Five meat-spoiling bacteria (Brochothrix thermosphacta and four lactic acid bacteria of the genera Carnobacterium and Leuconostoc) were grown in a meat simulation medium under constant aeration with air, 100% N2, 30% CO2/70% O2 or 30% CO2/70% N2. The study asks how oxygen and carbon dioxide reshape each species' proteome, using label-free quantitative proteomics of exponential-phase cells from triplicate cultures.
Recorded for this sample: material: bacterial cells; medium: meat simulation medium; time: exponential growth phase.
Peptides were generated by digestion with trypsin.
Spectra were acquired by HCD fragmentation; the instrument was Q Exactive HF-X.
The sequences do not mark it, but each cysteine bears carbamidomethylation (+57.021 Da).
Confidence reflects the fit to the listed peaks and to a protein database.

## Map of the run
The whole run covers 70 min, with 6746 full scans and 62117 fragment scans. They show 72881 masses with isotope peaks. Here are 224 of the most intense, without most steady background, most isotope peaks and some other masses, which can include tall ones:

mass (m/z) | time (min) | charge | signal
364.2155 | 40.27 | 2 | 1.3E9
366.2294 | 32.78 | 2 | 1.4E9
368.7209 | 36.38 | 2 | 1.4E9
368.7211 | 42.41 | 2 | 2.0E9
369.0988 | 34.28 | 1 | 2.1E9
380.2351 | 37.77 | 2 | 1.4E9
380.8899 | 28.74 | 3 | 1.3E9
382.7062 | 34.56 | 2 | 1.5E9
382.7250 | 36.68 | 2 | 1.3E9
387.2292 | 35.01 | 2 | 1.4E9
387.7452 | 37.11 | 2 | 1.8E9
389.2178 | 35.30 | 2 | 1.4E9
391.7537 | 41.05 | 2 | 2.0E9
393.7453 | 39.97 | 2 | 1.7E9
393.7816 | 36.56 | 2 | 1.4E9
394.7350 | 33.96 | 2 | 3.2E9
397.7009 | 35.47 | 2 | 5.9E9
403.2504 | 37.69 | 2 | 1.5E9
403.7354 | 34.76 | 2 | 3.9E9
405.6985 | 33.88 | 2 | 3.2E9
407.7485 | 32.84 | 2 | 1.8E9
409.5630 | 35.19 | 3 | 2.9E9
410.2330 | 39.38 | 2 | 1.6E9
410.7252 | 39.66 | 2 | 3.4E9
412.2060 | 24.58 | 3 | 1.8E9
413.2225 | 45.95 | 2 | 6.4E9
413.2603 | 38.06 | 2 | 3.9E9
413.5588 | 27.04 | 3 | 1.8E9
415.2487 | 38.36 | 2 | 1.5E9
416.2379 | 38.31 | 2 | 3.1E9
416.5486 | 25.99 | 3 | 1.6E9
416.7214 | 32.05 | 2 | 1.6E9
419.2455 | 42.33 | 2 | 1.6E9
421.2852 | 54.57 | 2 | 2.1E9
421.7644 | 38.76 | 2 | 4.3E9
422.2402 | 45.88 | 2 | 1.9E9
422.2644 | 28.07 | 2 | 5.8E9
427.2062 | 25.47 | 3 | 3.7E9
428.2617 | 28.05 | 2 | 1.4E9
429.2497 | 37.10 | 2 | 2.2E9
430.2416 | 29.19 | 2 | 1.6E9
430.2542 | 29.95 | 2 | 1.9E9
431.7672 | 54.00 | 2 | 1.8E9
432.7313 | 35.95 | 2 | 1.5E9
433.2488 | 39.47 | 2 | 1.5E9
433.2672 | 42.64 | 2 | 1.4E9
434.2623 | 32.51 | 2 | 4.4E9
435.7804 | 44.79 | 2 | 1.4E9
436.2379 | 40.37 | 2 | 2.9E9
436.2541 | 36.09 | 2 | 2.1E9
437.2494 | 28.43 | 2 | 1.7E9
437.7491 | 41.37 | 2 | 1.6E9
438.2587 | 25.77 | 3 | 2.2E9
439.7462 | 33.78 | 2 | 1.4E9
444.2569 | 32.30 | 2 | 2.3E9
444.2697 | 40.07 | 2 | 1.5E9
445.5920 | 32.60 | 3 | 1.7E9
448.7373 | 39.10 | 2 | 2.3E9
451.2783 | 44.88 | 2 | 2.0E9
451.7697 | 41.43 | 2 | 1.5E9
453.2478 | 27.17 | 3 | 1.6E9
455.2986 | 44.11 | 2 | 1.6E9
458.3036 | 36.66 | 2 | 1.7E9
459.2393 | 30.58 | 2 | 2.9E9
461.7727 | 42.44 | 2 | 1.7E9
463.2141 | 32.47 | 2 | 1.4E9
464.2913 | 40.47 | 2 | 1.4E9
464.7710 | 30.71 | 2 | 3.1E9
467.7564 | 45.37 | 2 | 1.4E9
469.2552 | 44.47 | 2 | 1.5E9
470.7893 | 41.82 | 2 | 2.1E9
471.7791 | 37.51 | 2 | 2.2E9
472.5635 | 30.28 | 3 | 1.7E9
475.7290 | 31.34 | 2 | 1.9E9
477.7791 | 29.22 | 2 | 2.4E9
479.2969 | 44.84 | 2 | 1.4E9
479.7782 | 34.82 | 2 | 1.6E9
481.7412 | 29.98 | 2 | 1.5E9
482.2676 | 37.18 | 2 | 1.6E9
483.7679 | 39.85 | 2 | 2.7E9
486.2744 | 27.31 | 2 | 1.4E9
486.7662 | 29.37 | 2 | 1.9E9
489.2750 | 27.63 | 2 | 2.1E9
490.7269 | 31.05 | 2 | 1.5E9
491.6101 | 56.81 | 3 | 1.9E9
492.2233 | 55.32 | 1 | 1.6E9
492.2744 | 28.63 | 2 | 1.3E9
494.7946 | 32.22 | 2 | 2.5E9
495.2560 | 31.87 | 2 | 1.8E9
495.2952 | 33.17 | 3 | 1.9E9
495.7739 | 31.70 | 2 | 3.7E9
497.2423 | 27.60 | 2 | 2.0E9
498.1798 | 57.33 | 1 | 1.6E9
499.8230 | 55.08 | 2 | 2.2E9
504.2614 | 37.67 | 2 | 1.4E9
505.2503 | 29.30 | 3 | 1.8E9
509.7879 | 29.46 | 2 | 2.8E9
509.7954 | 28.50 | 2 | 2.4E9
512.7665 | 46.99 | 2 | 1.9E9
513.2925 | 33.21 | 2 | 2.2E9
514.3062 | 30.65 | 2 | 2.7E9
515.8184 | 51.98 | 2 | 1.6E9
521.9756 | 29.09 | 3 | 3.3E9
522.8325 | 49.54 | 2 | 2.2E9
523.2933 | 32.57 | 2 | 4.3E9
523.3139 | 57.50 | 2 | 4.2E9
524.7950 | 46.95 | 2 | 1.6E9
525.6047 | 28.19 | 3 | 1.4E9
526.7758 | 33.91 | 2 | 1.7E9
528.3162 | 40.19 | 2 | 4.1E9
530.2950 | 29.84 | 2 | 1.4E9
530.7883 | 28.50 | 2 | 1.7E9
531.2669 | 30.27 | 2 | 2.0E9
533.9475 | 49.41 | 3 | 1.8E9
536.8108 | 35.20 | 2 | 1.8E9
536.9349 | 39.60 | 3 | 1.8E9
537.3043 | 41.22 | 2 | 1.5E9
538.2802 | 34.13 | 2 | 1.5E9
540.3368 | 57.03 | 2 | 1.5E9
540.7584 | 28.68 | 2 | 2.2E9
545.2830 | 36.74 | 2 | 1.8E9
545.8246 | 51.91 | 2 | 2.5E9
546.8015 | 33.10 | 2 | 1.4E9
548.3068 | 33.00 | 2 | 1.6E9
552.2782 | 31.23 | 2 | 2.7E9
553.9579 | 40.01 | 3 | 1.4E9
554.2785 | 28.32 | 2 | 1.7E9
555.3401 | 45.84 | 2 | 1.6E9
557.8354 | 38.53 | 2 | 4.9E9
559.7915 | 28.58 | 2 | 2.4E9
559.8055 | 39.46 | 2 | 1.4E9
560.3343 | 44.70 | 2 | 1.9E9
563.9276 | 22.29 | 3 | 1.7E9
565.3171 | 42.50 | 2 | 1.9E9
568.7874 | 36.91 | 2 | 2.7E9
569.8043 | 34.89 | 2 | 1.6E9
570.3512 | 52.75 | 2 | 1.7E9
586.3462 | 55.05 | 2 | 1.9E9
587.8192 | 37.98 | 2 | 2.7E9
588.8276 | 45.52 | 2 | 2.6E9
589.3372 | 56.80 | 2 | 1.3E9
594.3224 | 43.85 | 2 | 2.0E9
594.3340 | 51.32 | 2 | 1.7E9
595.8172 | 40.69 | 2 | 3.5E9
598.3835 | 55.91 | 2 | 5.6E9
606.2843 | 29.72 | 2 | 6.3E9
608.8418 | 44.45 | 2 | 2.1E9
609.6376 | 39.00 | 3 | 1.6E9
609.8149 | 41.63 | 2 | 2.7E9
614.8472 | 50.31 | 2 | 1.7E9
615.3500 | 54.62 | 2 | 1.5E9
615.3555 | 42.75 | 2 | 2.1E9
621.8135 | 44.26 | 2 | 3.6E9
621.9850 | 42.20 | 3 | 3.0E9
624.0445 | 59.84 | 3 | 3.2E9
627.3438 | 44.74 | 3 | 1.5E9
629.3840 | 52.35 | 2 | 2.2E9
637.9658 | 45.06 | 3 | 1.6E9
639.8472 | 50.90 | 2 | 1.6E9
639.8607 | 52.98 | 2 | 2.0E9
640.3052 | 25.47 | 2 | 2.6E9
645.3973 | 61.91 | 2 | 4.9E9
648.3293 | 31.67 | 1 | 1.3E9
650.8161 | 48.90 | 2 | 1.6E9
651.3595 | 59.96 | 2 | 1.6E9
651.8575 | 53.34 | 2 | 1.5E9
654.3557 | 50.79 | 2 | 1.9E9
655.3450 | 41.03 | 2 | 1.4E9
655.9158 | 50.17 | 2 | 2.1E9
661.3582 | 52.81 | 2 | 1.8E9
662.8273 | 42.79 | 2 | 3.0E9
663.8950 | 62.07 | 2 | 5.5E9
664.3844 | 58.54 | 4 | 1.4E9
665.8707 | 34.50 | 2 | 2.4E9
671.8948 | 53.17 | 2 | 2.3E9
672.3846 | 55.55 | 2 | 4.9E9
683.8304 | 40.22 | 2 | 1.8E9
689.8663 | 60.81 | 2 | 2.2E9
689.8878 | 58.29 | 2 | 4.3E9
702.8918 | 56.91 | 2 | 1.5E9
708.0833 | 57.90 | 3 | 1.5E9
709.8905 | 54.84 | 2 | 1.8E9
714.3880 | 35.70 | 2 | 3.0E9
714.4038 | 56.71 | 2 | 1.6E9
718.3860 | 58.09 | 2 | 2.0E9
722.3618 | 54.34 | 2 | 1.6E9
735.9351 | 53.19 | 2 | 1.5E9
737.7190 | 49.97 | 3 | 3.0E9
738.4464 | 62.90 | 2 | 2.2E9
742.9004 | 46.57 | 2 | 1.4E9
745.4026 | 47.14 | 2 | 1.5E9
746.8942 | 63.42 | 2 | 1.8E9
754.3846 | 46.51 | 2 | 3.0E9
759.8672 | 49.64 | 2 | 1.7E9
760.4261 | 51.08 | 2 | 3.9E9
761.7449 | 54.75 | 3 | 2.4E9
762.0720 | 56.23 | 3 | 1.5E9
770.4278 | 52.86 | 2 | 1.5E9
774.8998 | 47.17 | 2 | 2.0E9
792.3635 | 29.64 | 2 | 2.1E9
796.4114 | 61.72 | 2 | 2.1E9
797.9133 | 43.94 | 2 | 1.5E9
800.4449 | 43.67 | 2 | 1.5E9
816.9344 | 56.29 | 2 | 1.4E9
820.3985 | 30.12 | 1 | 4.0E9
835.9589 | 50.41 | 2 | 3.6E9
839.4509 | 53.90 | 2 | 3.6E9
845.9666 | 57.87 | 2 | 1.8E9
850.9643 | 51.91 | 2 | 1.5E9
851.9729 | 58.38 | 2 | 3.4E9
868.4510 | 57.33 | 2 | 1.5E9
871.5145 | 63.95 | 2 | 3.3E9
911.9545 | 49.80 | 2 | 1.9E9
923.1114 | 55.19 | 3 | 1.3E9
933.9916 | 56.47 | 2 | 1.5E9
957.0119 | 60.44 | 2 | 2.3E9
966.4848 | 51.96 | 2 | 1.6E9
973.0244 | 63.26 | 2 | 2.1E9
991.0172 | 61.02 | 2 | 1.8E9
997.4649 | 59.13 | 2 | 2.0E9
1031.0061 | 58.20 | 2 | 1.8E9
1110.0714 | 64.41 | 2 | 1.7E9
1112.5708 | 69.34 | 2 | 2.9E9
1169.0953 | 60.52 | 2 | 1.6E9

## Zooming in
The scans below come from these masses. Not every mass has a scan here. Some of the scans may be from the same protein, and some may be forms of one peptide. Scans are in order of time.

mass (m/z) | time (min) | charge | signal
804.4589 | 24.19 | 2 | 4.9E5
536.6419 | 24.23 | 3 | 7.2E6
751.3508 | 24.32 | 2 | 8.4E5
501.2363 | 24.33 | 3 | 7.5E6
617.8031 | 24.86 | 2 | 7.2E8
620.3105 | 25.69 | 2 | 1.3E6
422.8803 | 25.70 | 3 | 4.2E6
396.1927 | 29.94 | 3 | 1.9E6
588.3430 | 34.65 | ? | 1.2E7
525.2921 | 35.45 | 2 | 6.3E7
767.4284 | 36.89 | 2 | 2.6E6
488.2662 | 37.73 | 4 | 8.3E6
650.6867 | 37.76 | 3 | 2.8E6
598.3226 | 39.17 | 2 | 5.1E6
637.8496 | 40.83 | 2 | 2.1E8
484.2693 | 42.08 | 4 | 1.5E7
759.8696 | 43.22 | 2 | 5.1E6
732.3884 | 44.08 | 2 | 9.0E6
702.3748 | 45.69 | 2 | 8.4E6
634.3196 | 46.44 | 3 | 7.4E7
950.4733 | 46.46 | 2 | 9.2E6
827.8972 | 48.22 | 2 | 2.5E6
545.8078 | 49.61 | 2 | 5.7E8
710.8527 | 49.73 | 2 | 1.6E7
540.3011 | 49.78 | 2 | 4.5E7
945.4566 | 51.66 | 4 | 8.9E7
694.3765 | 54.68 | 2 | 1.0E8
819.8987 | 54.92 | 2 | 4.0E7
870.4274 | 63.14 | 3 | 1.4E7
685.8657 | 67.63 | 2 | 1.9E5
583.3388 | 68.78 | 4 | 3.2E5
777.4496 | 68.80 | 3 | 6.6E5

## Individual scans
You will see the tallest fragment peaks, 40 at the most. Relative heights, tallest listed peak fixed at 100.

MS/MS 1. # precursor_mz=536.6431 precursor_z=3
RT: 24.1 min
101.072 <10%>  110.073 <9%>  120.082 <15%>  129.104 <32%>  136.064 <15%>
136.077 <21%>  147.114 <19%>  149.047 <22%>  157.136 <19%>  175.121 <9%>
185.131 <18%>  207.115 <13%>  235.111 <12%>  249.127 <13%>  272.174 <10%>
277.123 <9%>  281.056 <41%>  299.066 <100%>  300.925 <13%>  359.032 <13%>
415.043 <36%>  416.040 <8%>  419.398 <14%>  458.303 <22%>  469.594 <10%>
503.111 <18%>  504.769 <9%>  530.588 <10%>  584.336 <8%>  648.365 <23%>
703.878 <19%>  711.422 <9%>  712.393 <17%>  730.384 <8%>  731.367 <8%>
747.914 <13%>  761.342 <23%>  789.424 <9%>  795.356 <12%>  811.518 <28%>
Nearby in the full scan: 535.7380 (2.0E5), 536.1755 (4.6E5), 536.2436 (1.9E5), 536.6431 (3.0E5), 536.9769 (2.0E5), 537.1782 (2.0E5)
What each peak is: 147.114 (y1+) | 458.303 (y4+) | 811.518 (y7+) | 584.336 (y10++) | 648.365 (y12++) | 712.393 (y13++) | 747.914 (y14++) | 185.131 (b2+) | 129.104 (y1-H2O+) | 703.878 (y13-NH3++) | 157.136 (a2+) | 101.072 (Imm-Q)
Likeliest peptide: IAQGANNQPQKPLTK [0.99]

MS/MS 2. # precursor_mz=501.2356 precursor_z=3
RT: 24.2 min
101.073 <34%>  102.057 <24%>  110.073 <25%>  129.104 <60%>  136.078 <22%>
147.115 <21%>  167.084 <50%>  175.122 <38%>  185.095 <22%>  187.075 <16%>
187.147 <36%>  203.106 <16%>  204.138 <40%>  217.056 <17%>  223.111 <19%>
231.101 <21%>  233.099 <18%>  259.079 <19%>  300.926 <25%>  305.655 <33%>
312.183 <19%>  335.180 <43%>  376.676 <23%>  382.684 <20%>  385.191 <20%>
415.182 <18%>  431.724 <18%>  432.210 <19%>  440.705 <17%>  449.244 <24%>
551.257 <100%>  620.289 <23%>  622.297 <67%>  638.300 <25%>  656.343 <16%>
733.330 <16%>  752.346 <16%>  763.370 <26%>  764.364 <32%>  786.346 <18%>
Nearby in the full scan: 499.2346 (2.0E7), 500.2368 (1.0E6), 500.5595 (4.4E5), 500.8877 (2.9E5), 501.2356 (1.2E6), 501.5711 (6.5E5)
What each peak is: 147.115 (y1+) | 204.138 (y2+) | 335.180 (y3+) | 551.257 (y5+) | 622.297 (y6+) | 187.075 (b2+) | 638.300 (b6+) | 752.346 (b7+) | 376.676 (b7++) | 440.705 (b8++) | 129.104 (y1-H2O+) | 733.330 (y7-NH3+) | 620.289 (b6-H2O+) | 101.073 (Imm-Q) | 102.057 (Imm-E) | 110.073 (Imm-H)
Likeliest peptide: ADQHSVNQASEMGK [0.99]

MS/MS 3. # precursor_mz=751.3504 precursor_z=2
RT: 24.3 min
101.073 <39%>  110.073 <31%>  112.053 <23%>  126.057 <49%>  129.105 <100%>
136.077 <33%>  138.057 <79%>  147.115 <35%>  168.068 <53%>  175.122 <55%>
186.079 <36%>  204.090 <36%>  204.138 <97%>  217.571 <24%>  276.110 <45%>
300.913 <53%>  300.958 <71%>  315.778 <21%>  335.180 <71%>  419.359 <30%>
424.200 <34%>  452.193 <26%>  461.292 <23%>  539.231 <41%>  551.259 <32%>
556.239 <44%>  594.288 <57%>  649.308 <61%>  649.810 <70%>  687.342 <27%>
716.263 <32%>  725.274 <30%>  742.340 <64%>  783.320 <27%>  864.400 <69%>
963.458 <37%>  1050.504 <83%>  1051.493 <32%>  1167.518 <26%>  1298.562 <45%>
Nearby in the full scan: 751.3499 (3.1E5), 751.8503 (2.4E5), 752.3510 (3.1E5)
Same neutral mass as scan 2, in a different charge state and at about the same time. The peaks in common include that scan's y1+, y2+, y3+ and y5+.
What each peak is: 147.115 (y1+) | 204.138 (y2+) | 335.180 (y3+) | 551.259 (y5+) | 864.400 (y8+) | 963.458 (y9+) | 1050.504 (y10+) | 594.288 (y11++) | 452.193 (b4+) | 539.231 (b5+) | 1167.518 (b11+) | 1298.562 (b12+) | 129.105 (y1-H2O+) | 649.308 (y12-H2O++) | 649.810 (y12-NH3++) | 424.200 (a4+) | 742.340 (parent-H2O++) | 101.073 (Imm-Q) | 110.073 (Imm-H)
Likeliest peptide: ADQHSVNQASEMGK [0.99]

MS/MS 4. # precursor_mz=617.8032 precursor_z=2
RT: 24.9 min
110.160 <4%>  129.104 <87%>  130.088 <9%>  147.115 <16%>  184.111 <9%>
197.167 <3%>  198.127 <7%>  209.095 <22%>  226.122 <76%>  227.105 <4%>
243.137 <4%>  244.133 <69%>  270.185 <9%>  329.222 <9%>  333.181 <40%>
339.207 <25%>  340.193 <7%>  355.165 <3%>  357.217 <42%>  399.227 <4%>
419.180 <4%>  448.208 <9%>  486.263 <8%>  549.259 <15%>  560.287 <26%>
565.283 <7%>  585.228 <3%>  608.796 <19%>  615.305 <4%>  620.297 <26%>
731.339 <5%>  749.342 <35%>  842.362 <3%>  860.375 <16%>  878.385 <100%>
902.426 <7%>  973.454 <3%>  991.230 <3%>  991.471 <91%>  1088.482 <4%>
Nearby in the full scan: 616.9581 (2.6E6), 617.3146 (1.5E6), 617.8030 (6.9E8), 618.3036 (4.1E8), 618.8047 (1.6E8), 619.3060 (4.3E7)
What each peak is: 147.115 (y1+) | 333.181 (y3+) | 448.208 (y4+) | 549.259 (y5+) | 620.297 (y6+) | 749.342 (y7+) | 878.385 (y8+) | 991.471 (y9+) | 560.287 (y10++) | 244.133 (b2+) | 357.217 (b3+) | 486.263 (b4+) | 615.305 (b5+) | 902.426 (b8+) | 1088.482 (b10+) | 129.104 (y1-H2O+) | 130.088 (y1-NH3+) | 860.375 (y8-H2O+) | 973.454 (y9-H2O+) | 226.122 (b2-H2O+) | 227.105 (b2-NH3+) | 339.207 (b3-H2O+) | 340.193 (b3-NH3+) | 329.222 (a3+) | 608.796 (parent-H2O++) | 243.137 (internal IE)
Likeliest peptide: DKIEEATDGEK [0.99]

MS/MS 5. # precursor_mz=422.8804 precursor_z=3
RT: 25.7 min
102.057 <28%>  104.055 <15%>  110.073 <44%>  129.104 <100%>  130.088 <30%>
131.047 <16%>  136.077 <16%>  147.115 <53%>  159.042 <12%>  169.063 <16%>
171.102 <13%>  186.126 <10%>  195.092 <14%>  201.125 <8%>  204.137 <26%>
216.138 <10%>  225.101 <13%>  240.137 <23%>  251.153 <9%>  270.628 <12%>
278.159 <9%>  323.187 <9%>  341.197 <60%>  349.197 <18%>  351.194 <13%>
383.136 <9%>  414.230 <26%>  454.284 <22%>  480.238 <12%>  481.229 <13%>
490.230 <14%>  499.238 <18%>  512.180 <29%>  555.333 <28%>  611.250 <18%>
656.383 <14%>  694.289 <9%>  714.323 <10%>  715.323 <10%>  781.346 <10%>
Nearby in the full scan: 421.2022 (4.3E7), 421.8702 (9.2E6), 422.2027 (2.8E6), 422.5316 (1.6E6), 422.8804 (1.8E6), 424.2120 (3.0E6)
What each peak is: 147.115 (y1+) | 204.137 (y2+) | 341.197 (y3+) | 171.102 (y3++) | 454.284 (y4+) | 555.333 (y5+) | 656.383 (y6+) | 159.042 (b1+) | 383.136 (b3+) | 512.180 (b4+) | 611.250 (b5+) | 129.104 (y1-H2O+) | 130.088 (y1-NH3+) | 186.126 (y2-H2O+) | 323.187 (y3-H2O+) | 694.289 (b6-H2O+) | 131.047 (a1+) | 195.092 (internal HG) | 201.125 (internal VT) | 225.101 (internal SH) | 251.153 (internal IH) | 102.057 (Imm-E) | 110.073 (Imm-H)
Likeliest peptide: (carb)-DSHEVTTIHGK [0.85]; alternatively anything else [0.15]

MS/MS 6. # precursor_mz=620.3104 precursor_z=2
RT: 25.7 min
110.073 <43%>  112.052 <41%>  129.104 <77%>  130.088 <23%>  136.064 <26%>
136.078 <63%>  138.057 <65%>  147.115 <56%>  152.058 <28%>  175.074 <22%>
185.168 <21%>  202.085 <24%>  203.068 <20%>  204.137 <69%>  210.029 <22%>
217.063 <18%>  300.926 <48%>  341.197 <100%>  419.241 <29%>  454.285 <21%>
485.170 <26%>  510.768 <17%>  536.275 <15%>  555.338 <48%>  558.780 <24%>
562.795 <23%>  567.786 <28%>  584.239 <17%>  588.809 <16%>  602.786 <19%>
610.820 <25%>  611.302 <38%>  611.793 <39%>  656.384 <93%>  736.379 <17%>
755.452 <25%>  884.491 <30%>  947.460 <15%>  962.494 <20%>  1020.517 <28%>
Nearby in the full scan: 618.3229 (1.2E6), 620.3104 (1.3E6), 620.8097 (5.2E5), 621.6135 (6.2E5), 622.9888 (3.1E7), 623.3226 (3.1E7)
Against scan 5, the neutral mass is about 27.01 Da lighter. The peaks in common include that scan's y1+, y2+, y3+, y4+, y5+ and y6+. Shifted by that mass: scan 5's b4+ to 485.170, b5+ to 584.239.
What each peak is: 147.115 (y1+) | 204.137 (y2+) | 341.197 (y3+) | 454.285 (y4+) | 555.338 (y5+) | 656.384 (y6+) | 755.452 (y7+) | 884.491 (y8+) | 562.795 (y10++) | 203.068 (b2+) | 485.170 (b4+) | 584.239 (b5+) | 129.104 (y1-H2O+) | 130.088 (y1-NH3+) | 1020.517 (y9-NH3+) | 510.768 (y9-NH3++) | 175.074 (a2+) | 611.302 (parent-H2O++) | 611.793 (parent-NH3++) | 110.073 (Imm-H)
Likeliest peptide: DSH(ox)EVTTIHGK [0.90]

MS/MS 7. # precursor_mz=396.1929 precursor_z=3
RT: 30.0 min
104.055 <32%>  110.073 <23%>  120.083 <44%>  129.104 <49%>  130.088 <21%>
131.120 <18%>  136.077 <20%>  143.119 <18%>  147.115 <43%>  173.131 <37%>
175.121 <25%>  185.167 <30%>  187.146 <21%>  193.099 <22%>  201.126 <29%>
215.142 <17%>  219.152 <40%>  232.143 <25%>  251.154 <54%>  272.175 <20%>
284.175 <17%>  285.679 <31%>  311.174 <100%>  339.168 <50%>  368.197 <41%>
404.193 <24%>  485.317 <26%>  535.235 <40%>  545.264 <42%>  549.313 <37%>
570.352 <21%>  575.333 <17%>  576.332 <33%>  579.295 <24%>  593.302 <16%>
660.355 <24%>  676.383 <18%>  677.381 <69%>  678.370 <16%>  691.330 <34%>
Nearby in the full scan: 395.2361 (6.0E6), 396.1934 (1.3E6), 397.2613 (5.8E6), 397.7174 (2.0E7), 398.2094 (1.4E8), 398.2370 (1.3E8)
What each peak is: nothing assigned
Likeliest peptide: no confident match

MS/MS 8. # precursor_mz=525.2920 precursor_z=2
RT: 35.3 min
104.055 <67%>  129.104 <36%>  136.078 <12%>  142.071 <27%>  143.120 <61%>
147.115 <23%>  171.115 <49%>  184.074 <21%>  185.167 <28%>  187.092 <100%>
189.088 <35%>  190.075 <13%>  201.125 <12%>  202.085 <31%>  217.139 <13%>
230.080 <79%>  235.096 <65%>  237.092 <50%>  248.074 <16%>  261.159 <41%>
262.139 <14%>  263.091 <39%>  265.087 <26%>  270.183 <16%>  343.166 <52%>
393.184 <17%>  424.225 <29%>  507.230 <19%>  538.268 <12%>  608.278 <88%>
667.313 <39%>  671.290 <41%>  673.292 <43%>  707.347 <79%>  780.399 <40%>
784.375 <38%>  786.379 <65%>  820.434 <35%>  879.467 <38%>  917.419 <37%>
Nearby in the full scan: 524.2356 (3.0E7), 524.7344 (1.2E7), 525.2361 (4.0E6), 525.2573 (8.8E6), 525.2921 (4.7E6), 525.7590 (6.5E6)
What each peak is: 147.115 (y1+) | 261.159 (y3+) | 424.225 (y4+) | 538.268 (y5+) | 667.313 (y6+) | 780.399 (y7+) | 879.467 (y8+) | 171.115 (b2+) | 270.183 (b3+) | 129.104 (y1-H2O+) | 143.120 (a2+) | 136.078 (Imm-Y)
Likeliest peptide: AVVIENYGGK [0.99]

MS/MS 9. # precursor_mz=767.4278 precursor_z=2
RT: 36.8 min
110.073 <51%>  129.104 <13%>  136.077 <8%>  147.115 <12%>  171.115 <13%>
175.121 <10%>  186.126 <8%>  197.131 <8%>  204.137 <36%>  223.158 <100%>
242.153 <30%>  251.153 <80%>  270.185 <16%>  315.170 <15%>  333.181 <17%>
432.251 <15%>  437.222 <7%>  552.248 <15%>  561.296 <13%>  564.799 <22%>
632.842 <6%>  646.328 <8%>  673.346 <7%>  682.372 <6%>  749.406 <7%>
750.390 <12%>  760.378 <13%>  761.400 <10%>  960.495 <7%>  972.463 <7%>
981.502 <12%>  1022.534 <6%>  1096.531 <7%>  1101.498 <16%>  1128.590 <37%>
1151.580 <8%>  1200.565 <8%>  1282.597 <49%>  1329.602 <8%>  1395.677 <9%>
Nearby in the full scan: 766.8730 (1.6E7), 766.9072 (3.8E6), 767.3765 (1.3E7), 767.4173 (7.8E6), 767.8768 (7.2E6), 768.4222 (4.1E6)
Against scan 8, this peptide measures about 484.27 Da heavier. Recurring here: that scan's b2+, b3+ and y1+. Shifted by that mass: that scan's y5+ to 1022.534 (y9+ here), y6+ to 1151.580 (y10+ here).
What each peak is: 147.115 (y1+) | 1022.534 (y9+) | 1151.580 (y10+) | 632.842 (y11++) | 682.372 (y12++) | 171.115 (b2+) | 270.185 (b3+) | 129.104 (y1-H2O+) | 1128.590 (b11-H2O+) | 564.799 (b11-H2O++) | 136.077 (Imm-Y)
Likeliest peptide: AVVIENYGGKDQLK [0.90]
Probable co-eluting peptide: HIGEDGYTVEVEGK/2 at m/z 766.87, with 204.137 (y2+) | 251.153 (b2+) | 333.181 (y3+) | 432.251 (y4+) | 437.222 (b4+) | 552.248 (b5+) | 561.296 (y5+) | 981.502 (y9+) | 1096.531 (y10+) | 1101.498 (b10+) | 1200.565 (b11+) | 1282.597 (y12+) | 1395.677 (y13+)

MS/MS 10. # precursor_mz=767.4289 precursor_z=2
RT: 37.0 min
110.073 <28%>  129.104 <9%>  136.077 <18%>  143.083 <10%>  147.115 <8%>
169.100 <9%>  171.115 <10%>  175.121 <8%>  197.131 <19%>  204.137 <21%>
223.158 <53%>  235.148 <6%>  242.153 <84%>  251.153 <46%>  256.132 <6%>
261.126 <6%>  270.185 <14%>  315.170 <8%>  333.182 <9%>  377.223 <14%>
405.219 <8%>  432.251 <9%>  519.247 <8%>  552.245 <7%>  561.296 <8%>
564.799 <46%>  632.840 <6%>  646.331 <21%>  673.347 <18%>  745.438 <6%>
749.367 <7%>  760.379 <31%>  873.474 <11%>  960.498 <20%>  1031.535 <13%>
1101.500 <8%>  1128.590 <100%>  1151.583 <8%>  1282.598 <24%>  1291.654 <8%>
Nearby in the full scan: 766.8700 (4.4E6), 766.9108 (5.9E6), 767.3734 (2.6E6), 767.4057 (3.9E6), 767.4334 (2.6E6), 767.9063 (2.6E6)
Same precursor as scan 9 and at about the same time. Recurring here: scan 9's b2+, b3+, y1+, y10+ and y11++.
What each peak is: 147.115 (y1+) | 745.438 (y7+) | 1151.583 (y10+) | 632.840 (y11++) | 171.115 (b2+) | 270.185 (b3+) | 129.104 (y1-H2O+) | 1128.590 (b11-H2O+) | 564.799 (b11-H2O++) | 136.077 (Imm-Y)
Likeliest peptide: AVVIENYGGKDQLK [0.90]
Probable co-eluting peptide: HIGEDGYTVEVEGK/2 at m/z 766.87, with 204.137 (y2+) | 251.153 (b2+) | 333.182 (y3+) | 432.251 (y4+) | 552.245 (b5+) | 561.296 (y5+) | 1101.500 (b10+) | 1282.598 (y12+)

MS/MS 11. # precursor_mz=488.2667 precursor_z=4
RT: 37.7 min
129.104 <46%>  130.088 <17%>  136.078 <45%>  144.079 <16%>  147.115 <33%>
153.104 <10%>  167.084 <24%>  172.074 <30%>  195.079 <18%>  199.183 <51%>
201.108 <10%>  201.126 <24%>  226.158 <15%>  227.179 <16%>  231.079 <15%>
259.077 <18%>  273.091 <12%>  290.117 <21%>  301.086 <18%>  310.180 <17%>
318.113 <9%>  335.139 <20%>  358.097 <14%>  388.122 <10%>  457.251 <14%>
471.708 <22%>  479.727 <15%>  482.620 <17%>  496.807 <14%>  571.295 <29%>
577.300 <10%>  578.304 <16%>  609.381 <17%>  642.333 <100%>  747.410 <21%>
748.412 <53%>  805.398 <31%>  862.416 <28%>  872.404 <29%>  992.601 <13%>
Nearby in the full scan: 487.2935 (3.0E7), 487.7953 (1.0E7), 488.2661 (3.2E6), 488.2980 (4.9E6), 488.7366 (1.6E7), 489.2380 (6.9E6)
What each peak is: 147.115 (y1+) | 992.601 (y9+) | 496.807 (y9++) | 609.381 (y11++) | 482.620 (y13+++) | 479.727 (b8++) | 129.104 (y1-H2O+) | 130.088 (y1-NH3+) | 259.077 (b2-H2O+) | 388.122 (b3-H2O+)
Likeliest peptide: EM(ox)EVPMPKPTAHQVIVK [0.90]
Probable co-eluting peptide: NGYANFYK/2 at m/z 488.74, with 172.074 (b2+) | 310.180 (y2+) | 335.139 (b3+) | 457.251 (y3+) | 571.295 (y4+) | 642.333 (y5+) | 805.398 (y6+) | 862.416 (y7+)

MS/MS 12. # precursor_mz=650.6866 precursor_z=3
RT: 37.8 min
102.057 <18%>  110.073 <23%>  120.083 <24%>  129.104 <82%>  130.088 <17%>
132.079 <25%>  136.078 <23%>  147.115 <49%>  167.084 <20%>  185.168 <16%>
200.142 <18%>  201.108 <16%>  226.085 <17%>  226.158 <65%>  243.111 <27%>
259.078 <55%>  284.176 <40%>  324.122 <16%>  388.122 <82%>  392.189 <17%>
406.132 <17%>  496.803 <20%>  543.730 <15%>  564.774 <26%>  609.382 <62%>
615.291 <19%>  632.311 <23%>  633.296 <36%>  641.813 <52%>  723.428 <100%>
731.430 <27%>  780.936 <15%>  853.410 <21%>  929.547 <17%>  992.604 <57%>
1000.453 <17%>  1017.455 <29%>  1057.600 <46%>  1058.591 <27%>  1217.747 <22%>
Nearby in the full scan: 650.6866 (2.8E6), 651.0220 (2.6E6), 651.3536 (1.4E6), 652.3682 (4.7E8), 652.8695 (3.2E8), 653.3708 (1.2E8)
Same neutral mass as scan 11, in a different charge state and at about the same time. Recurring here: scan 11's y1+, y9+, y9++ and y11++.
What each peak is: 147.115 (y1+) | 992.604 (y9+) | 496.803 (y9++) | 1217.747 (y11+) | 609.382 (y11++) | 723.428 (y13++) | 406.132 (b3+) | 129.104 (y1-H2O+) | 130.088 (y1-NH3+) | 259.078 (b2-H2O+) | 388.122 (b3-H2O+) | 102.057 (a1+) | 226.158 (internal PK) | 110.073 (Imm-H)
Likeliest peptide: EM(ox)EVPMPKPTAHQVIVK [0.90]

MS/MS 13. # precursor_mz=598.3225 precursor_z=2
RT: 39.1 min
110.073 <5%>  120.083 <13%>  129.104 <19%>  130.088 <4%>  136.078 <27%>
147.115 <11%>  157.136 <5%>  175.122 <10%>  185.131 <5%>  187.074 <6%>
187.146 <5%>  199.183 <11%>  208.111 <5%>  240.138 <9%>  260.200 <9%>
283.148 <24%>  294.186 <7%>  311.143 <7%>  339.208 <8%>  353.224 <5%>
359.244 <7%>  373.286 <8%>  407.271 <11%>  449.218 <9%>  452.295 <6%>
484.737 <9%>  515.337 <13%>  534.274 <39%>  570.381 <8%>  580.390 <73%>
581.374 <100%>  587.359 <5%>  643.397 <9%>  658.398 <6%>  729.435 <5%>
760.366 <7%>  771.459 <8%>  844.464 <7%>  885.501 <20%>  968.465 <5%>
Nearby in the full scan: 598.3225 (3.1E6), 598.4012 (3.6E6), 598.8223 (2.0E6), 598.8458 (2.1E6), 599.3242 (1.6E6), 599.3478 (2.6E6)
What each peak is: 175.122 (y1+) | 359.244 (y3+) | 515.337 (y5+) | 643.397 (y6+) | 771.459 (y7+) | 885.501 (y8+) | 311.143 (b2+) | 283.148 (a2+) | 120.083 (Imm-F) | 136.078 (Imm-Y)
Likeliest peptide: YFNQQGVAIR [0.99]

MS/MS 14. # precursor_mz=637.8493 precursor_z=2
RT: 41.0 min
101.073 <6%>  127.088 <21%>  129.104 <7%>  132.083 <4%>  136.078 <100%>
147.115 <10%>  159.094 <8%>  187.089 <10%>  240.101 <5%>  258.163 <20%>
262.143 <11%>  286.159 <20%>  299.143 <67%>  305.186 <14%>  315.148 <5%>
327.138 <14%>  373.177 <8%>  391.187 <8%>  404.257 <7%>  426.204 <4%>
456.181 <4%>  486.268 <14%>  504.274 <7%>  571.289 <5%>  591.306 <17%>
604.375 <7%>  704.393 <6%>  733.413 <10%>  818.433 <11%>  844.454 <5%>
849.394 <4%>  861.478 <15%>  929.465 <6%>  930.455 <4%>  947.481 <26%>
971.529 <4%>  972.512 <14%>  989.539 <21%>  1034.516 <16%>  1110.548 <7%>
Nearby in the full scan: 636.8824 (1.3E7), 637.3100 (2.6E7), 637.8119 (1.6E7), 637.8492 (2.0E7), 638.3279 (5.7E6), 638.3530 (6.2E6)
What each peak is: 147.115 (y1+) | 305.186 (y3+) | 404.257 (y4+) | 604.375 (y6+) | 733.413 (y7+) | 861.478 (y8+) | 989.539 (y9+) | 286.159 (b2+) | 129.104 (y1-H2O+) | 844.454 (y8-NH3+) | 971.529 (y9-H2O+) | 972.512 (y9-NH3+) | 486.268 (y9-H2O++) | 258.163 (a2+) | 101.073 (Imm-Q) | 159.094 (Imm-W)
Likeliest peptide: VWQQESLVSAK [0.99]
Probable co-eluting peptide: YYENLSIEDK/2 at m/z 637.31, with 262.143 (y2+) | 327.138 (b2+) | 391.187 (y3+) | 456.181 (b3+) | 504.274 (y4+) | 591.306 (y5+) | 704.393 (y6+) | 818.433 (y7+) | 947.481 (y8+) | 1110.548 (y9+)

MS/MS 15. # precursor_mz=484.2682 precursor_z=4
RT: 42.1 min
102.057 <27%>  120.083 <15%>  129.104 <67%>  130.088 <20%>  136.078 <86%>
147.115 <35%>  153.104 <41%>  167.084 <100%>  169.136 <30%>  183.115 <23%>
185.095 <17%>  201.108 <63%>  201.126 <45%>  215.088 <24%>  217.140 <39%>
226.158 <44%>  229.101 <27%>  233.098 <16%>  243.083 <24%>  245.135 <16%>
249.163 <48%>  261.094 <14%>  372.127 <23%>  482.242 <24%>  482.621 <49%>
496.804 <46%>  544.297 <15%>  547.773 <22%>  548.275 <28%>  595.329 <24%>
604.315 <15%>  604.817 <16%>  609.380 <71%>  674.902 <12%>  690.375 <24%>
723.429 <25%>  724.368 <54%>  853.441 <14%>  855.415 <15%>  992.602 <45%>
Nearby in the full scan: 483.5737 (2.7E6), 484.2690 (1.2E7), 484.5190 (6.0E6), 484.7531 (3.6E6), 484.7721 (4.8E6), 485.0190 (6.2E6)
Relative to scan 11, this peptide measures about 15.99 Da lighter. Shared peaks include that scan's y1+, y9+, y9++, y11++ and y13+++.
What each peak is: 147.115 (y1+) | 992.602 (y9+) | 496.804 (y9++) | 609.380 (y11++) | 674.902 (y12++) | 723.429 (y13++) | 482.621 (y13+++) | 261.094 (b2+) | 129.104 (y1-H2O+) | 130.088 (y1-NH3+) | 243.083 (b2-H2O+) | 372.127 (b3-H2O+) | 102.057 (a1+) | 233.098 (a2+)
Likeliest peptide: EMEVPMPKPTAHQVIVK [0.90]
Probable co-eluting peptide: LMEIGSYR/2 at m/z 484.75, with 245.135 (b2+) | 482.242 (y4+) | 595.329 (y5+) | 724.368 (y6+) | 855.415 (y7+)

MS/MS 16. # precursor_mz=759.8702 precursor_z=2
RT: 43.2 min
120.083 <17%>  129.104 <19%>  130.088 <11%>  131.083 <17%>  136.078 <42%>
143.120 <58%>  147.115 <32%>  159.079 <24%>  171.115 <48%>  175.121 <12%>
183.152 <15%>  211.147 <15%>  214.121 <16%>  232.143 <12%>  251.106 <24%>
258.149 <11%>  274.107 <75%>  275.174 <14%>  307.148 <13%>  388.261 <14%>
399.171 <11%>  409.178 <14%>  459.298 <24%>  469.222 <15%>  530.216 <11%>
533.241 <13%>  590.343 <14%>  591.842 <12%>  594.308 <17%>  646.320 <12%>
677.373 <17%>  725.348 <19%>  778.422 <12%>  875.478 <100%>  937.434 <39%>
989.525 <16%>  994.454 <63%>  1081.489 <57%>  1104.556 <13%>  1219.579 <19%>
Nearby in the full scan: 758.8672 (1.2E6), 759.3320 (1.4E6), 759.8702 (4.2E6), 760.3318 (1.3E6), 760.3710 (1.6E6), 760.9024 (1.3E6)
What each peak is: 147.115 (y1+) | 275.174 (y2+) | 388.261 (y3+) | 459.298 (y4+) | 590.343 (y5+) | 677.373 (y6+) | 778.422 (y7+) | 875.478 (y8+) | 989.525 (y9+) | 1104.556 (y10+) | 1219.579 (y11+) | 171.115 (b2+) | 530.216 (b5+) | 129.104 (y1-H2O+) | 130.088 (y1-NH3+) | 258.149 (y2-NH3+) | 143.120 (a2+)
Likeliest peptide: GLEDDNPTSMALQK [0.99]
Probable co-eluting peptide: SADYSGPDMTNFGR/2 at m/z 759.33, with 159.079 (b2+) | 175.121 (y1+) | 232.143 (y2+) | 274.107 (b3+) | 594.308 (y5+) | 725.348 (y6+) | 937.434 (y8+) | 994.454 (y9+) | 1081.489 (y10+)

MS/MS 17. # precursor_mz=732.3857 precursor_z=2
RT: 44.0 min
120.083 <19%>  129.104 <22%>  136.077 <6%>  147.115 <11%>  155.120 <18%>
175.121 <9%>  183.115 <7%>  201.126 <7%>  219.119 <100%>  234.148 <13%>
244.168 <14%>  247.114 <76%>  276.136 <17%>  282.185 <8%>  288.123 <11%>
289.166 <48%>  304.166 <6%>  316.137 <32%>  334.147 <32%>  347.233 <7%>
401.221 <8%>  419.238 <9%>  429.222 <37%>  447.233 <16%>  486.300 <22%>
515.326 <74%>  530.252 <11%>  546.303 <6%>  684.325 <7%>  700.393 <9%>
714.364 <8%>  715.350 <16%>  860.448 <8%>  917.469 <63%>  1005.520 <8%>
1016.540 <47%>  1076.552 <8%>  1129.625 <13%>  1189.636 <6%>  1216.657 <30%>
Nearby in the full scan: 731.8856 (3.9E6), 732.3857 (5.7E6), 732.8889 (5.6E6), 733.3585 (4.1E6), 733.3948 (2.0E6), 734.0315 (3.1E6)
What each peak is: 147.115 (y1+) | 234.148 (y2+) | 347.233 (y3+) | 515.326 (y5+) | 860.448 (y8+) | 917.469 (y9+) | 1016.540 (y10+) | 1129.625 (y11+) | 1216.657 (y12+) | 247.114 (b2+) | 334.147 (b3+) | 447.233 (b4+) | 546.303 (b5+) | 129.104 (y1-H2O+) | 183.115 (b2-CH4SO+) | 316.137 (b3-H2O+) | 429.222 (b4-H2O+) | 714.364 (b7-H2O+) | 219.119 (a2+) | 419.238 (a4+) | 201.126 (internal SI) | 282.185 (internal PAL) | 288.123 (internal GET)
Likeliest peptide: M(ox)VSIVGETDPALSK as its M+1 isotope [0.99]

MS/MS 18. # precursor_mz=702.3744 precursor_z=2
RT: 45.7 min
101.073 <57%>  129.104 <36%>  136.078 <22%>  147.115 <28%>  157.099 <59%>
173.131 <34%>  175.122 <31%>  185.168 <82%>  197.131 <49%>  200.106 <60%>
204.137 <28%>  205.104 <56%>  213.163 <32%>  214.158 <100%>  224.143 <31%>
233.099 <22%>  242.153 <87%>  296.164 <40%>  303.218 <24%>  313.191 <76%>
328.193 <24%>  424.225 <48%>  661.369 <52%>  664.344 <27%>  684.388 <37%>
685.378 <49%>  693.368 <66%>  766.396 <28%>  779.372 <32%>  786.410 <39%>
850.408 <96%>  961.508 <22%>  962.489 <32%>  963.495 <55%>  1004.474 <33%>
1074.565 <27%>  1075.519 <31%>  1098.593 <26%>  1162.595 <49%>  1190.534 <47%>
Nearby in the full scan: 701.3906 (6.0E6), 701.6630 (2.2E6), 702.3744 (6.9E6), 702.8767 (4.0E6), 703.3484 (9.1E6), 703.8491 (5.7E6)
What each peak is: 147.115 (y1+) | 204.137 (y2+) | 664.344 (y6+) | 779.372 (y7+) | 850.408 (y8+) | 963.495 (y9+) | 1162.595 (y11+) | 242.153 (b2+) | 313.191 (b3+) | 129.104 (y1-H2O+) | 786.410 (y8-CH4SO+) | 1098.593 (y11-CH4SO+) | 224.143 (b2-H2O+) | 296.164 (b3-NH3+) | 424.225 (b4-NH3+) | 101.073 (a1+) | 214.158 (a2+) | 693.368 (parent-H2O++) | 200.106 (internal AQ)
Likeliest peptide: QLAQIADLM(ox)EAGK [0.99]

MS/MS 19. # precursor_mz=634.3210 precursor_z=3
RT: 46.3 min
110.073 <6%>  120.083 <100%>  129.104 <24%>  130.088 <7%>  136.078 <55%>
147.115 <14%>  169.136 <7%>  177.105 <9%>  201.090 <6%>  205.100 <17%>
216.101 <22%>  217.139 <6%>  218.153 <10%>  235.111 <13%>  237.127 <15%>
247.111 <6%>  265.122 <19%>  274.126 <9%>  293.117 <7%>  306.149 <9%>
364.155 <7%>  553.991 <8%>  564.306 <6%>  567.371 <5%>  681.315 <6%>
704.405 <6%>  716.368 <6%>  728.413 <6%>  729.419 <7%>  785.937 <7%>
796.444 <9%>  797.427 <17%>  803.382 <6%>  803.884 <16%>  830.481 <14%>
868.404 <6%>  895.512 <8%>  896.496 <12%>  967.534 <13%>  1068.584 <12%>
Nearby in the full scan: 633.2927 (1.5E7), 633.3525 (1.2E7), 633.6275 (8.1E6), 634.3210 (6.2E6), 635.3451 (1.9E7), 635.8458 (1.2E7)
What each peak is: 147.115 (y1+) | 218.153 (y2+) | 567.371 (y5+) | 797.427 (y7+) | 896.496 (y8+) | 967.534 (y9+) | 1068.584 (y10+) | 716.368 (y13++) | 205.100 (b2+) | 306.149 (b3+) | 129.104 (y1-H2O+) | 130.088 (y1-NH3+) | 177.105 (a2+) | 201.090 (internal AE) | 235.111 (internal YA) | 237.127 (internal TY-CO) | 247.111 (internal TY-H2O) | 265.122 (internal TY) | 293.117 (internal EY) | 364.155 (internal YAE) | 110.073 (Imm-H) | 120.083 (Imm-F) | 136.078 (Imm-Y)
Likeliest peptide: FGTYAEYTAVDDHLVAK as its M+1 isotope [0.99]

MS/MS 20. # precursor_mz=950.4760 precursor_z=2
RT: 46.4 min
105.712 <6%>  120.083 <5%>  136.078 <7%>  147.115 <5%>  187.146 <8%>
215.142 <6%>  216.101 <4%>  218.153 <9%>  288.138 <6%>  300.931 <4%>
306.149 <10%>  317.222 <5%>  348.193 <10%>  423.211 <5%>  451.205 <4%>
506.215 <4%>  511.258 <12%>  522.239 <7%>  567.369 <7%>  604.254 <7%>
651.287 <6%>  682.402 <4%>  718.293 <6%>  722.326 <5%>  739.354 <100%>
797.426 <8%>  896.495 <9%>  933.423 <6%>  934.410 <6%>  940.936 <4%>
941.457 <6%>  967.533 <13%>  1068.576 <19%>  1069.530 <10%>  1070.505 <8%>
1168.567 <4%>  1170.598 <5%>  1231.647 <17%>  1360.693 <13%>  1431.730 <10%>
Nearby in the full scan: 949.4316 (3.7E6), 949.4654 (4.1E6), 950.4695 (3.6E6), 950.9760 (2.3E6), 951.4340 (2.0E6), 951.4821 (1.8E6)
What each peak is: 147.115 (y1+) | 218.153 (y2+) | 317.222 (y3+) | 567.369 (y5+) | 682.402 (y6+) | 797.426 (y7+) | 896.495 (y8+) | 967.533 (y9+) | 1068.576 (y10+) | 1231.647 (y11+) | 1360.693 (y12+) | 1431.730 (y13+) | 306.149 (b3+) | 288.138 (b3-H2O+) | 451.205 (b4-H2O+) | 522.239 (b5-H2O+) | 651.287 (b6-H2O+) | 120.083 (Imm-F) | 136.078 (Imm-Y)
Likeliest peptide: FGTYAEYTAVDDHLVAK [0.99]

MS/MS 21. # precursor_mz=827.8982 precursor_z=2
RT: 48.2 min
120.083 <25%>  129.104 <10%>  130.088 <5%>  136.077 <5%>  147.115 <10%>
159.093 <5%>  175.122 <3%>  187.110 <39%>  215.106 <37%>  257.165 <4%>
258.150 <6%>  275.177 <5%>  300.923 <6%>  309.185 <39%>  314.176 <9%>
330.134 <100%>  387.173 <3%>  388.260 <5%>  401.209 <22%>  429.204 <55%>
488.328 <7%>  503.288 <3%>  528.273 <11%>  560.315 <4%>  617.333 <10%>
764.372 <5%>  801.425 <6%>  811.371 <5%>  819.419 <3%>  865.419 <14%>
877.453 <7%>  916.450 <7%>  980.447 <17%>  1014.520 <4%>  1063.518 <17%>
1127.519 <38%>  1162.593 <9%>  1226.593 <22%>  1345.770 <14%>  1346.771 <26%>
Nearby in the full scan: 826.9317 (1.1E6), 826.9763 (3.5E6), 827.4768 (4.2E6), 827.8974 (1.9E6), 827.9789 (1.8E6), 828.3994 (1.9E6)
What each peak is: 147.115 (y1+) | 275.177 (y2+) | 388.260 (y3+) | 503.288 (y4+) | 560.315 (y5+) | 617.333 (y6+) | 764.372 (y7+) | 865.419 (y8+) | 980.447 (y9+) | 1127.519 (y10+) | 1226.593 (y11+) | 215.106 (b2+) | 330.134 (b3+) | 429.204 (b4+) | 528.273 (b5+) | 129.104 (y1-H2O+) | 130.088 (y1-NH3+) | 257.165 (y2-H2O+) | 258.150 (y2-NH3+) | 801.425 (y8-CH4SO+) | 916.450 (y9-CH4SO+) | 1063.518 (y10-CH4SO+) | 1162.593 (y11-CH4SO+) | 187.110 (a2+) | 401.209 (a4+) | 314.176 (internal VDV) | 120.083 (Imm-F)
Likeliest peptide: DVDVVFDTM(ox)GGDIQK [0.99]

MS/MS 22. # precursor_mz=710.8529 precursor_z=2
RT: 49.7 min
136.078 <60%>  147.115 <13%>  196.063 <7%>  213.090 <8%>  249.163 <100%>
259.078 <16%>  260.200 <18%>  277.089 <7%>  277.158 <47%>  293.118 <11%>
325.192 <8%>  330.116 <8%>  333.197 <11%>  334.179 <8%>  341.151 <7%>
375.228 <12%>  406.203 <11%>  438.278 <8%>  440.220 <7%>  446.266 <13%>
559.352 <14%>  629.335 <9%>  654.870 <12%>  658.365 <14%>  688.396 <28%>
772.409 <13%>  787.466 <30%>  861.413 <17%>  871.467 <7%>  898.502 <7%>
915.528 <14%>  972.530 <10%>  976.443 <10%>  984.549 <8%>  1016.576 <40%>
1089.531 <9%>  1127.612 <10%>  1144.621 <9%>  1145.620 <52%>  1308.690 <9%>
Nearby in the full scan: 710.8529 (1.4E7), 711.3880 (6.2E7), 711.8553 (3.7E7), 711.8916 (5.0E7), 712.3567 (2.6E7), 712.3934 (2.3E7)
What each peak is: 147.115 (y1+) | 333.197 (y2+) | 658.365 (y5+) | 772.409 (y6+) | 972.530 (y8+) | 1144.621 (y10+) | 277.089 (b2+) | 213.090 (b2-CH4SO+) | 259.078 (b2-H2O+) | 330.116 (b3-H2O+)
Likeliest peptide: EM(ox)ATSINPIDWK [0.90]
Probable co-eluting peptide: LYETQVELADLK/2 at m/z 711.39, with 260.200 (y2+) | 277.158 (b2+) | 375.228 (y3+) | 406.203 (b3+) | 446.266 (y4+) | 559.352 (y5+) | 688.396 (y6+) | 787.466 (y7+) | 915.528 (y8+) | 1016.576 (y9+) | 1145.620 (y10+) | 1308.690 (y11+)

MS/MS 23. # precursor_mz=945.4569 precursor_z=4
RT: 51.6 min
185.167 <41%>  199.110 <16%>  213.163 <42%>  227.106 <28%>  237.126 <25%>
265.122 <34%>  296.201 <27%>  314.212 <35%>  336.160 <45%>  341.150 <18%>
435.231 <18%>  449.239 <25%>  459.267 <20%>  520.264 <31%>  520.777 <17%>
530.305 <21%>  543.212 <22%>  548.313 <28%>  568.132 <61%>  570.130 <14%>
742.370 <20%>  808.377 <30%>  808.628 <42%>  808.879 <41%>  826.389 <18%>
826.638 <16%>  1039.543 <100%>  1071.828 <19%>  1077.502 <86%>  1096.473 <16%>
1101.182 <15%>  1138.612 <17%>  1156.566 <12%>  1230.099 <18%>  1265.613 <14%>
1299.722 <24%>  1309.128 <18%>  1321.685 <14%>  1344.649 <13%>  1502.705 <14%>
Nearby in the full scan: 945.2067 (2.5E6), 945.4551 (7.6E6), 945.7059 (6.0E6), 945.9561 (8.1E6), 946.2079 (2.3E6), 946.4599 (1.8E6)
What each peak is: nothing assigned
Likeliest peptide: unidentified

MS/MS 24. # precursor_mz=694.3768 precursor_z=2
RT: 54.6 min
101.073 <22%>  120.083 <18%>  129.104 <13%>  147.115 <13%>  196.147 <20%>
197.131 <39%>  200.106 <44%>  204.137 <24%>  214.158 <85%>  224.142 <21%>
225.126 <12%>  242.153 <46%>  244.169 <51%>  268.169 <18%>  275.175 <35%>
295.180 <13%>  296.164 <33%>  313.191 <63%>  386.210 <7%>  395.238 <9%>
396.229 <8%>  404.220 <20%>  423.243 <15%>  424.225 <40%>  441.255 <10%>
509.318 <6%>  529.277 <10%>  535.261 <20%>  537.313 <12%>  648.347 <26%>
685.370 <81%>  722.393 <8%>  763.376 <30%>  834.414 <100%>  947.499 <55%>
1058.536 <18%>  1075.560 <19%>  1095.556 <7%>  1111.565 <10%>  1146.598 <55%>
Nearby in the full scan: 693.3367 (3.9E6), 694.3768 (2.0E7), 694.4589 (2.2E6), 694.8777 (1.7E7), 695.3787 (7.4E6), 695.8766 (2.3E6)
Against scan 18, the neutral mass is about 16.00 Da lighter. Shared peaks include scan 18's b2+, b3+, y1+ and y2+. Shifted by that mass: that scan's y6+ to 648.347, y7+ to 763.376, y8+ to 834.414, y9+ to 947.499, y11+ to 1146.598.
What each peak is: 147.115 (y1+) | 204.137 (y2+) | 275.175 (y3+) | 404.220 (y4+) | 535.261 (y5+) | 648.347 (y6+) | 763.376 (y7+) | 834.414 (y8+) | 947.499 (y9+) | 1075.560 (y10+) | 1146.598 (y11+) | 242.153 (b2+) | 313.191 (b3+) | 441.255 (b4+) | 129.104 (y1-H2O+) | 386.210 (y4-H2O+) | 1058.536 (y10-NH3+) | 529.277 (y10-H2O++) | 224.142 (b2-H2O+) | 225.126 (b2-NH3+) | 295.180 (b3-H2O+) | 296.164 (b3-NH3+) | 423.243 (b4-H2O+) | 424.225 (b4-NH3+) | 537.313 (b5-NH3+) | 722.393 (b7-H2O+) | 1095.556 (b10-H2O+) | 101.073 (a1+) | 214.158 (a2+) | 685.370 (parent-H2O++) | 200.106 (internal AQ)
Likeliest peptide: QLAQIADLMEAGK [0.99]

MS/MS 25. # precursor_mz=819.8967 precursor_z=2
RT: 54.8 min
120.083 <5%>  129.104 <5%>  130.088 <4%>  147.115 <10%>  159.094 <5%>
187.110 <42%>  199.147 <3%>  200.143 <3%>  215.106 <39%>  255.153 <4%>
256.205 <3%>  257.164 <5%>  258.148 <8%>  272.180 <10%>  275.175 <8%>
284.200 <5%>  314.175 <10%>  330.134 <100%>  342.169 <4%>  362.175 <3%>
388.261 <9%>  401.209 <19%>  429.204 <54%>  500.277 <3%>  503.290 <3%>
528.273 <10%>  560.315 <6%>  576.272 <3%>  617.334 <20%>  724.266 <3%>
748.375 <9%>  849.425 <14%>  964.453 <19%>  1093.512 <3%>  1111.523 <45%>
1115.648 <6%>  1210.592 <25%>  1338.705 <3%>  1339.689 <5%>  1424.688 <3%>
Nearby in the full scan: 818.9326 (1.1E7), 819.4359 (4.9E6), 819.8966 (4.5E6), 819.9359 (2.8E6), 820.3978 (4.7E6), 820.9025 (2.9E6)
Relative to scan 21, this peptide measures about 16.00 Da lighter. The peaks in common include scan 21's b4+, b5+, y1+, y2+, y3+, y4+, y5+ and y6+. Moved by the same mass: scan 21's y7+ to 748.375, y8+ to 849.425, y9+ to 964.453, y10+ to 1111.523, y11+ to 1210.592.
What each peak is: 147.115 (y1+) | 275.175 (y2+) | 388.261 (y3+) | 503.290 (y4+) | 560.315 (y5+) | 617.334 (y6+) | 748.375 (y7+) | 849.425 (y8+) | 964.453 (y9+) | 1111.523 (y10+) | 1210.592 (y11+) | 1424.688 (y13+) | 215.106 (b2+) | 330.134 (b3+) | 429.204 (b4+) | 528.273 (b5+) | 129.104 (y1-H2O+) | 130.088 (y1-NH3+) | 257.164 (y2-H2O+) | 258.148 (y2-NH3+) | 1093.512 (y10-H2O+) | 187.110 (a2+) | 401.209 (a4+) | 500.277 (a5+) | 199.147 (internal VV) | 314.175 (internal VDV) | 362.175 (internal VFD) | 120.083 (Imm-F)
Likeliest peptide: DVDVVFDTMGGDIQK [0.99]

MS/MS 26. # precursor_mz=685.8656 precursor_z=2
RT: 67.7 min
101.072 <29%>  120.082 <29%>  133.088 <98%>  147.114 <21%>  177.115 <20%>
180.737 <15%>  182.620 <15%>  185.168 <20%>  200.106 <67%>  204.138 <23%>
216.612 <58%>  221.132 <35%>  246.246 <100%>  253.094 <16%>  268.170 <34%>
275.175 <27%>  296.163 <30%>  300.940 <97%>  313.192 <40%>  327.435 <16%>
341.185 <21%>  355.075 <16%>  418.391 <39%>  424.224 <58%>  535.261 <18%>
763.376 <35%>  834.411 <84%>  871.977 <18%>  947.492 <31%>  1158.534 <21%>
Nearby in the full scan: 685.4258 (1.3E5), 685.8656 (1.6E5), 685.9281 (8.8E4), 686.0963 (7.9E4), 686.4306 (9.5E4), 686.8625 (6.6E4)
Relative to scan 24, the neutral mass is about 17.02 Da lighter. Shared peaks include scan 24's y1+, y2+, y3+, y5+, y7+, y8+ and y9+. Shifted by that mass: scan 24's b3+ to 296.163, b4+ to 424.224.
What each peak is: 147.114 (y1+) | 204.138 (y2+) | 275.175 (y3+) | 535.261 (y5+) | 763.376 (y7+) | 834.411 (y8+) | 947.492 (y9+) | 296.163 (b3+) | 424.224 (b4+) | 268.170 (a3+) | 313.192 (internal LAQ) | 101.072 (Imm-Q)
Likeliest peptide: (pyro)-QLAQIADLMEAGK [0.99]

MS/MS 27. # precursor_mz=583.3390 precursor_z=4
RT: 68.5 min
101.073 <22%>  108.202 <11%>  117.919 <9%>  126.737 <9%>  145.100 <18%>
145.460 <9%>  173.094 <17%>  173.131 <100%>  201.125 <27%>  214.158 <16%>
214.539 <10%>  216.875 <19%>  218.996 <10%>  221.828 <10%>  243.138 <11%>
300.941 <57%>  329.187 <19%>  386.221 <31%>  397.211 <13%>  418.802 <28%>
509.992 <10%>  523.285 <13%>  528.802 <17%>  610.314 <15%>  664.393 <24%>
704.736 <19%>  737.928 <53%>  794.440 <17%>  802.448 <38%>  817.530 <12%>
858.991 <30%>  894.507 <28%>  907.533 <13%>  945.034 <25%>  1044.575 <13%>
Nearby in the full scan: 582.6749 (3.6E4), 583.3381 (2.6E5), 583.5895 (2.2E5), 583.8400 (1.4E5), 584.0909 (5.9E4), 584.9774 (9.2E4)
What each peak is: 386.221 (y3+) | 523.285 (y4+) | 610.314 (y5+) | 794.440 (y7+) | 907.533 (y8+) | 1044.575 (y9+) | 664.393 (y12++) | 737.928 (y13++) | 802.448 (y14++) | 858.991 (y15++) | 894.507 (y16++) | 945.034 (y17++) | 201.125 (b2+) | 329.187 (b3+) | 173.131 (a2+) | 145.100 (internal TA-CO) | 173.094 (internal TA) | 243.138 (internal LE) | 101.073 (Imm-Q)
Likeliest peptide: SIQLTALEFGILHLLASHPNR [0.99]

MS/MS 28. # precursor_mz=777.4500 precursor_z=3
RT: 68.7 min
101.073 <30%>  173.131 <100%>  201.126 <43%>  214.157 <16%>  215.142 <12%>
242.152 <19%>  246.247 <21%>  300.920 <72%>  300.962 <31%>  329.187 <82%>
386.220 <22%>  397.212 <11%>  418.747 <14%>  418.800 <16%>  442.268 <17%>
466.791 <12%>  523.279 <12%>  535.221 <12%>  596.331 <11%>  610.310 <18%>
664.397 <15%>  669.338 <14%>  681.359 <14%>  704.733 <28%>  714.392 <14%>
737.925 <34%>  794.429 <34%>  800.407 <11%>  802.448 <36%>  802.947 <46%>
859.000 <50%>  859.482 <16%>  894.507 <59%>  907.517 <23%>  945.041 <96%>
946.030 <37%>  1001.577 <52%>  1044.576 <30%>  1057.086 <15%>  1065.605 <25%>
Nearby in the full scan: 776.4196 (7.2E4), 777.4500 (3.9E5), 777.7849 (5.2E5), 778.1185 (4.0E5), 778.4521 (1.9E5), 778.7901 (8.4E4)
Same neutral mass as scan 27, at another charge and at about the same time. Recurring here: scan 27's y8+, y9+, y12++, y13++, y14++, y15++, y16++ and y17++.
What each peak is: 386.220 (y3+) | 523.279 (y4+) | 610.310 (y5+) | 681.359 (y6+) | 794.429 (y7+) | 907.517 (y8+) | 1044.576 (y9+) | 664.397 (y12++) | 737.925 (y13++) | 802.448 (y14++) | 859.000 (y15++) | 894.507 (y16++) | 945.041 (y17++) | 1001.577 (y18++) | 1065.605 (y19++) | 201.126 (b2+) | 329.187 (b3+) | 442.268 (b4+) | 1057.086 (y19-NH3++) | 173.131 (a2+) | 214.157 (internal IQ-CO) | 215.142 (internal LT) | 242.152 (internal IQ) | 101.073 (Imm-Q) | 802.947 (y14++ 13C)
Likeliest peptide: SIQLTALEFGILHLLASHPNR [0.99]

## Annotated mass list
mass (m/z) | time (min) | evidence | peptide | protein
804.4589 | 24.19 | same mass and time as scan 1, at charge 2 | IAQGANNQPQKPLTK | Magnesium-transporting ATPase (A0A7Z8G6L8)
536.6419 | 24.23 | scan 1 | IAQGANNQPQKPLTK | Magnesium-transporting ATPase (A0A7Z8G6L8)
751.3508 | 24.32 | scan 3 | ADQHSVNQASEMGK | Magnesium-transporting ATPase (A0A7Z8G6L8)
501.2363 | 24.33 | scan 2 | ADQHSVNQASEMGK | Magnesium-transporting ATPase (A0A7Z8G6L8)
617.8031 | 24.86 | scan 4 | DKIEEATDGEK | DNA-binding response regulator (A0A2R8A4P0)
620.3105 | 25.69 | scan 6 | DSH(ox)EVTTIHGK | DNA-binding response regulator (A0A2R8A4P0)
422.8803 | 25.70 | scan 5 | (carb)-DSHEVTTIHGK | DNA-binding response regulator (A0A2R8A4P0)
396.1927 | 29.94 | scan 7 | unassigned | -
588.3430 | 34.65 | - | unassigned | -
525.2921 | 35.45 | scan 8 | AVVIENYGGK | NADPH:quinone reductase (A0A2R8A2Q5)
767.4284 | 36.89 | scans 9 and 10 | AVVIENYGGKDQLK | NADPH:quinone reductase (A0A2R8A2Q5)
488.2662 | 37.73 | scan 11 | EM(ox)EVPMPKPTAHQVIVK | NADPH:quinone reductase (A0A2R8A2Q5)
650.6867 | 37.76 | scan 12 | EM(ox)EVPMPKPTAHQVIVK | NADPH:quinone reductase (A0A2R8A2Q5)
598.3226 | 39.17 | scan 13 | YFNQQGVAIR | Magnesium-transporting ATPase (A0A7Z8G6L8)
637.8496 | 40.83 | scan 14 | VWQQESLVSAK | DNA-binding response regulator (A0A2R8A4P0)
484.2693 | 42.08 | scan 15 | EMEVPMPKPTAHQVIVK | NADPH:quinone reductase (A0A2R8A2Q5)
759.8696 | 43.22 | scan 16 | GLEDDNPTSMALQK | Magnesium-transporting ATPase (A0A7Z8G6L8)
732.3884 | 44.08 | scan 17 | M(ox)VSIVGETDPALSK as its M+1 isotope | NADPH:quinone reductase (A0A2R8A2Q5)
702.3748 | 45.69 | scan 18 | QLAQIADLM(ox)EAGK | NADPH:quinone reductase (A0A2R8A2Q5)
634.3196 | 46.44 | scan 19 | FGTYAEYTAVDDHLVAK as its M+1 isotope | NADPH:quinone reductase (A0A2R8A2Q5)
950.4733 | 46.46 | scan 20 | FGTYAEYTAVDDHLVAK | NADPH:quinone reductase (A0A2R8A2Q5)
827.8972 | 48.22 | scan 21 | DVDVVFDTM(ox)GGDIQK | NADPH:quinone reductase (A0A2R8A2Q5)
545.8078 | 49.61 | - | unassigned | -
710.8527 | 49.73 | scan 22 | EM(ox)ATSINPIDWK | NADPH:quinone reductase (A0A2R8A2Q5)
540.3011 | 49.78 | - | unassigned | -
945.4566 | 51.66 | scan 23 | unassigned | -
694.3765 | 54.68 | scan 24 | QLAQIADLMEAGK | NADPH:quinone reductase (A0A2R8A2Q5)
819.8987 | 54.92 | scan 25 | DVDVVFDTMGGDIQK | NADPH:quinone reductase (A0A2R8A2Q5)
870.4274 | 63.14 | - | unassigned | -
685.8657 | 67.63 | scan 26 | (pyro)-QLAQIADLMEAGK | NADPH:quinone reductase (A0A2R8A2Q5)
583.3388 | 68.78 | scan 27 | SIQLTALEFGILHLLASHPNR | DNA-binding response regulator (A0A2R8A4P0)
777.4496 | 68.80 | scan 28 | SIQLTALEFGILHLLASHPNR | DNA-binding response regulator (A0A2R8A4P0)

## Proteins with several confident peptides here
- Scans 1, 2, 3, 13 and 16: 4 peptides of Magnesium-transporting ATPase (CKN69_02110, A0A7Z8G6L8). These scans cover residues 8-22, 324-337, 385-398 and 441-450 of its 765 residues.
- Scans 4, 5, 6, 14, 27 and 28: 4 peptides of DNA-binding response regulator (CKN69_02340, A0A2R8A4P0). These scans cover residues 141-172, 183-193 and 204-214 of its 229 residues.
- Scans 8, 9, 10, 11, 12, 15, 17, 18, 19, 20, 21, 22, 24, 25 and 26: 8 peptides of NADPH:quinone reductase (CKN69_06035, A0A2R8A2Q5). These scans cover residues 3-45, 96-112, 206-220, 233-246 and 263-275 of its 313 residues.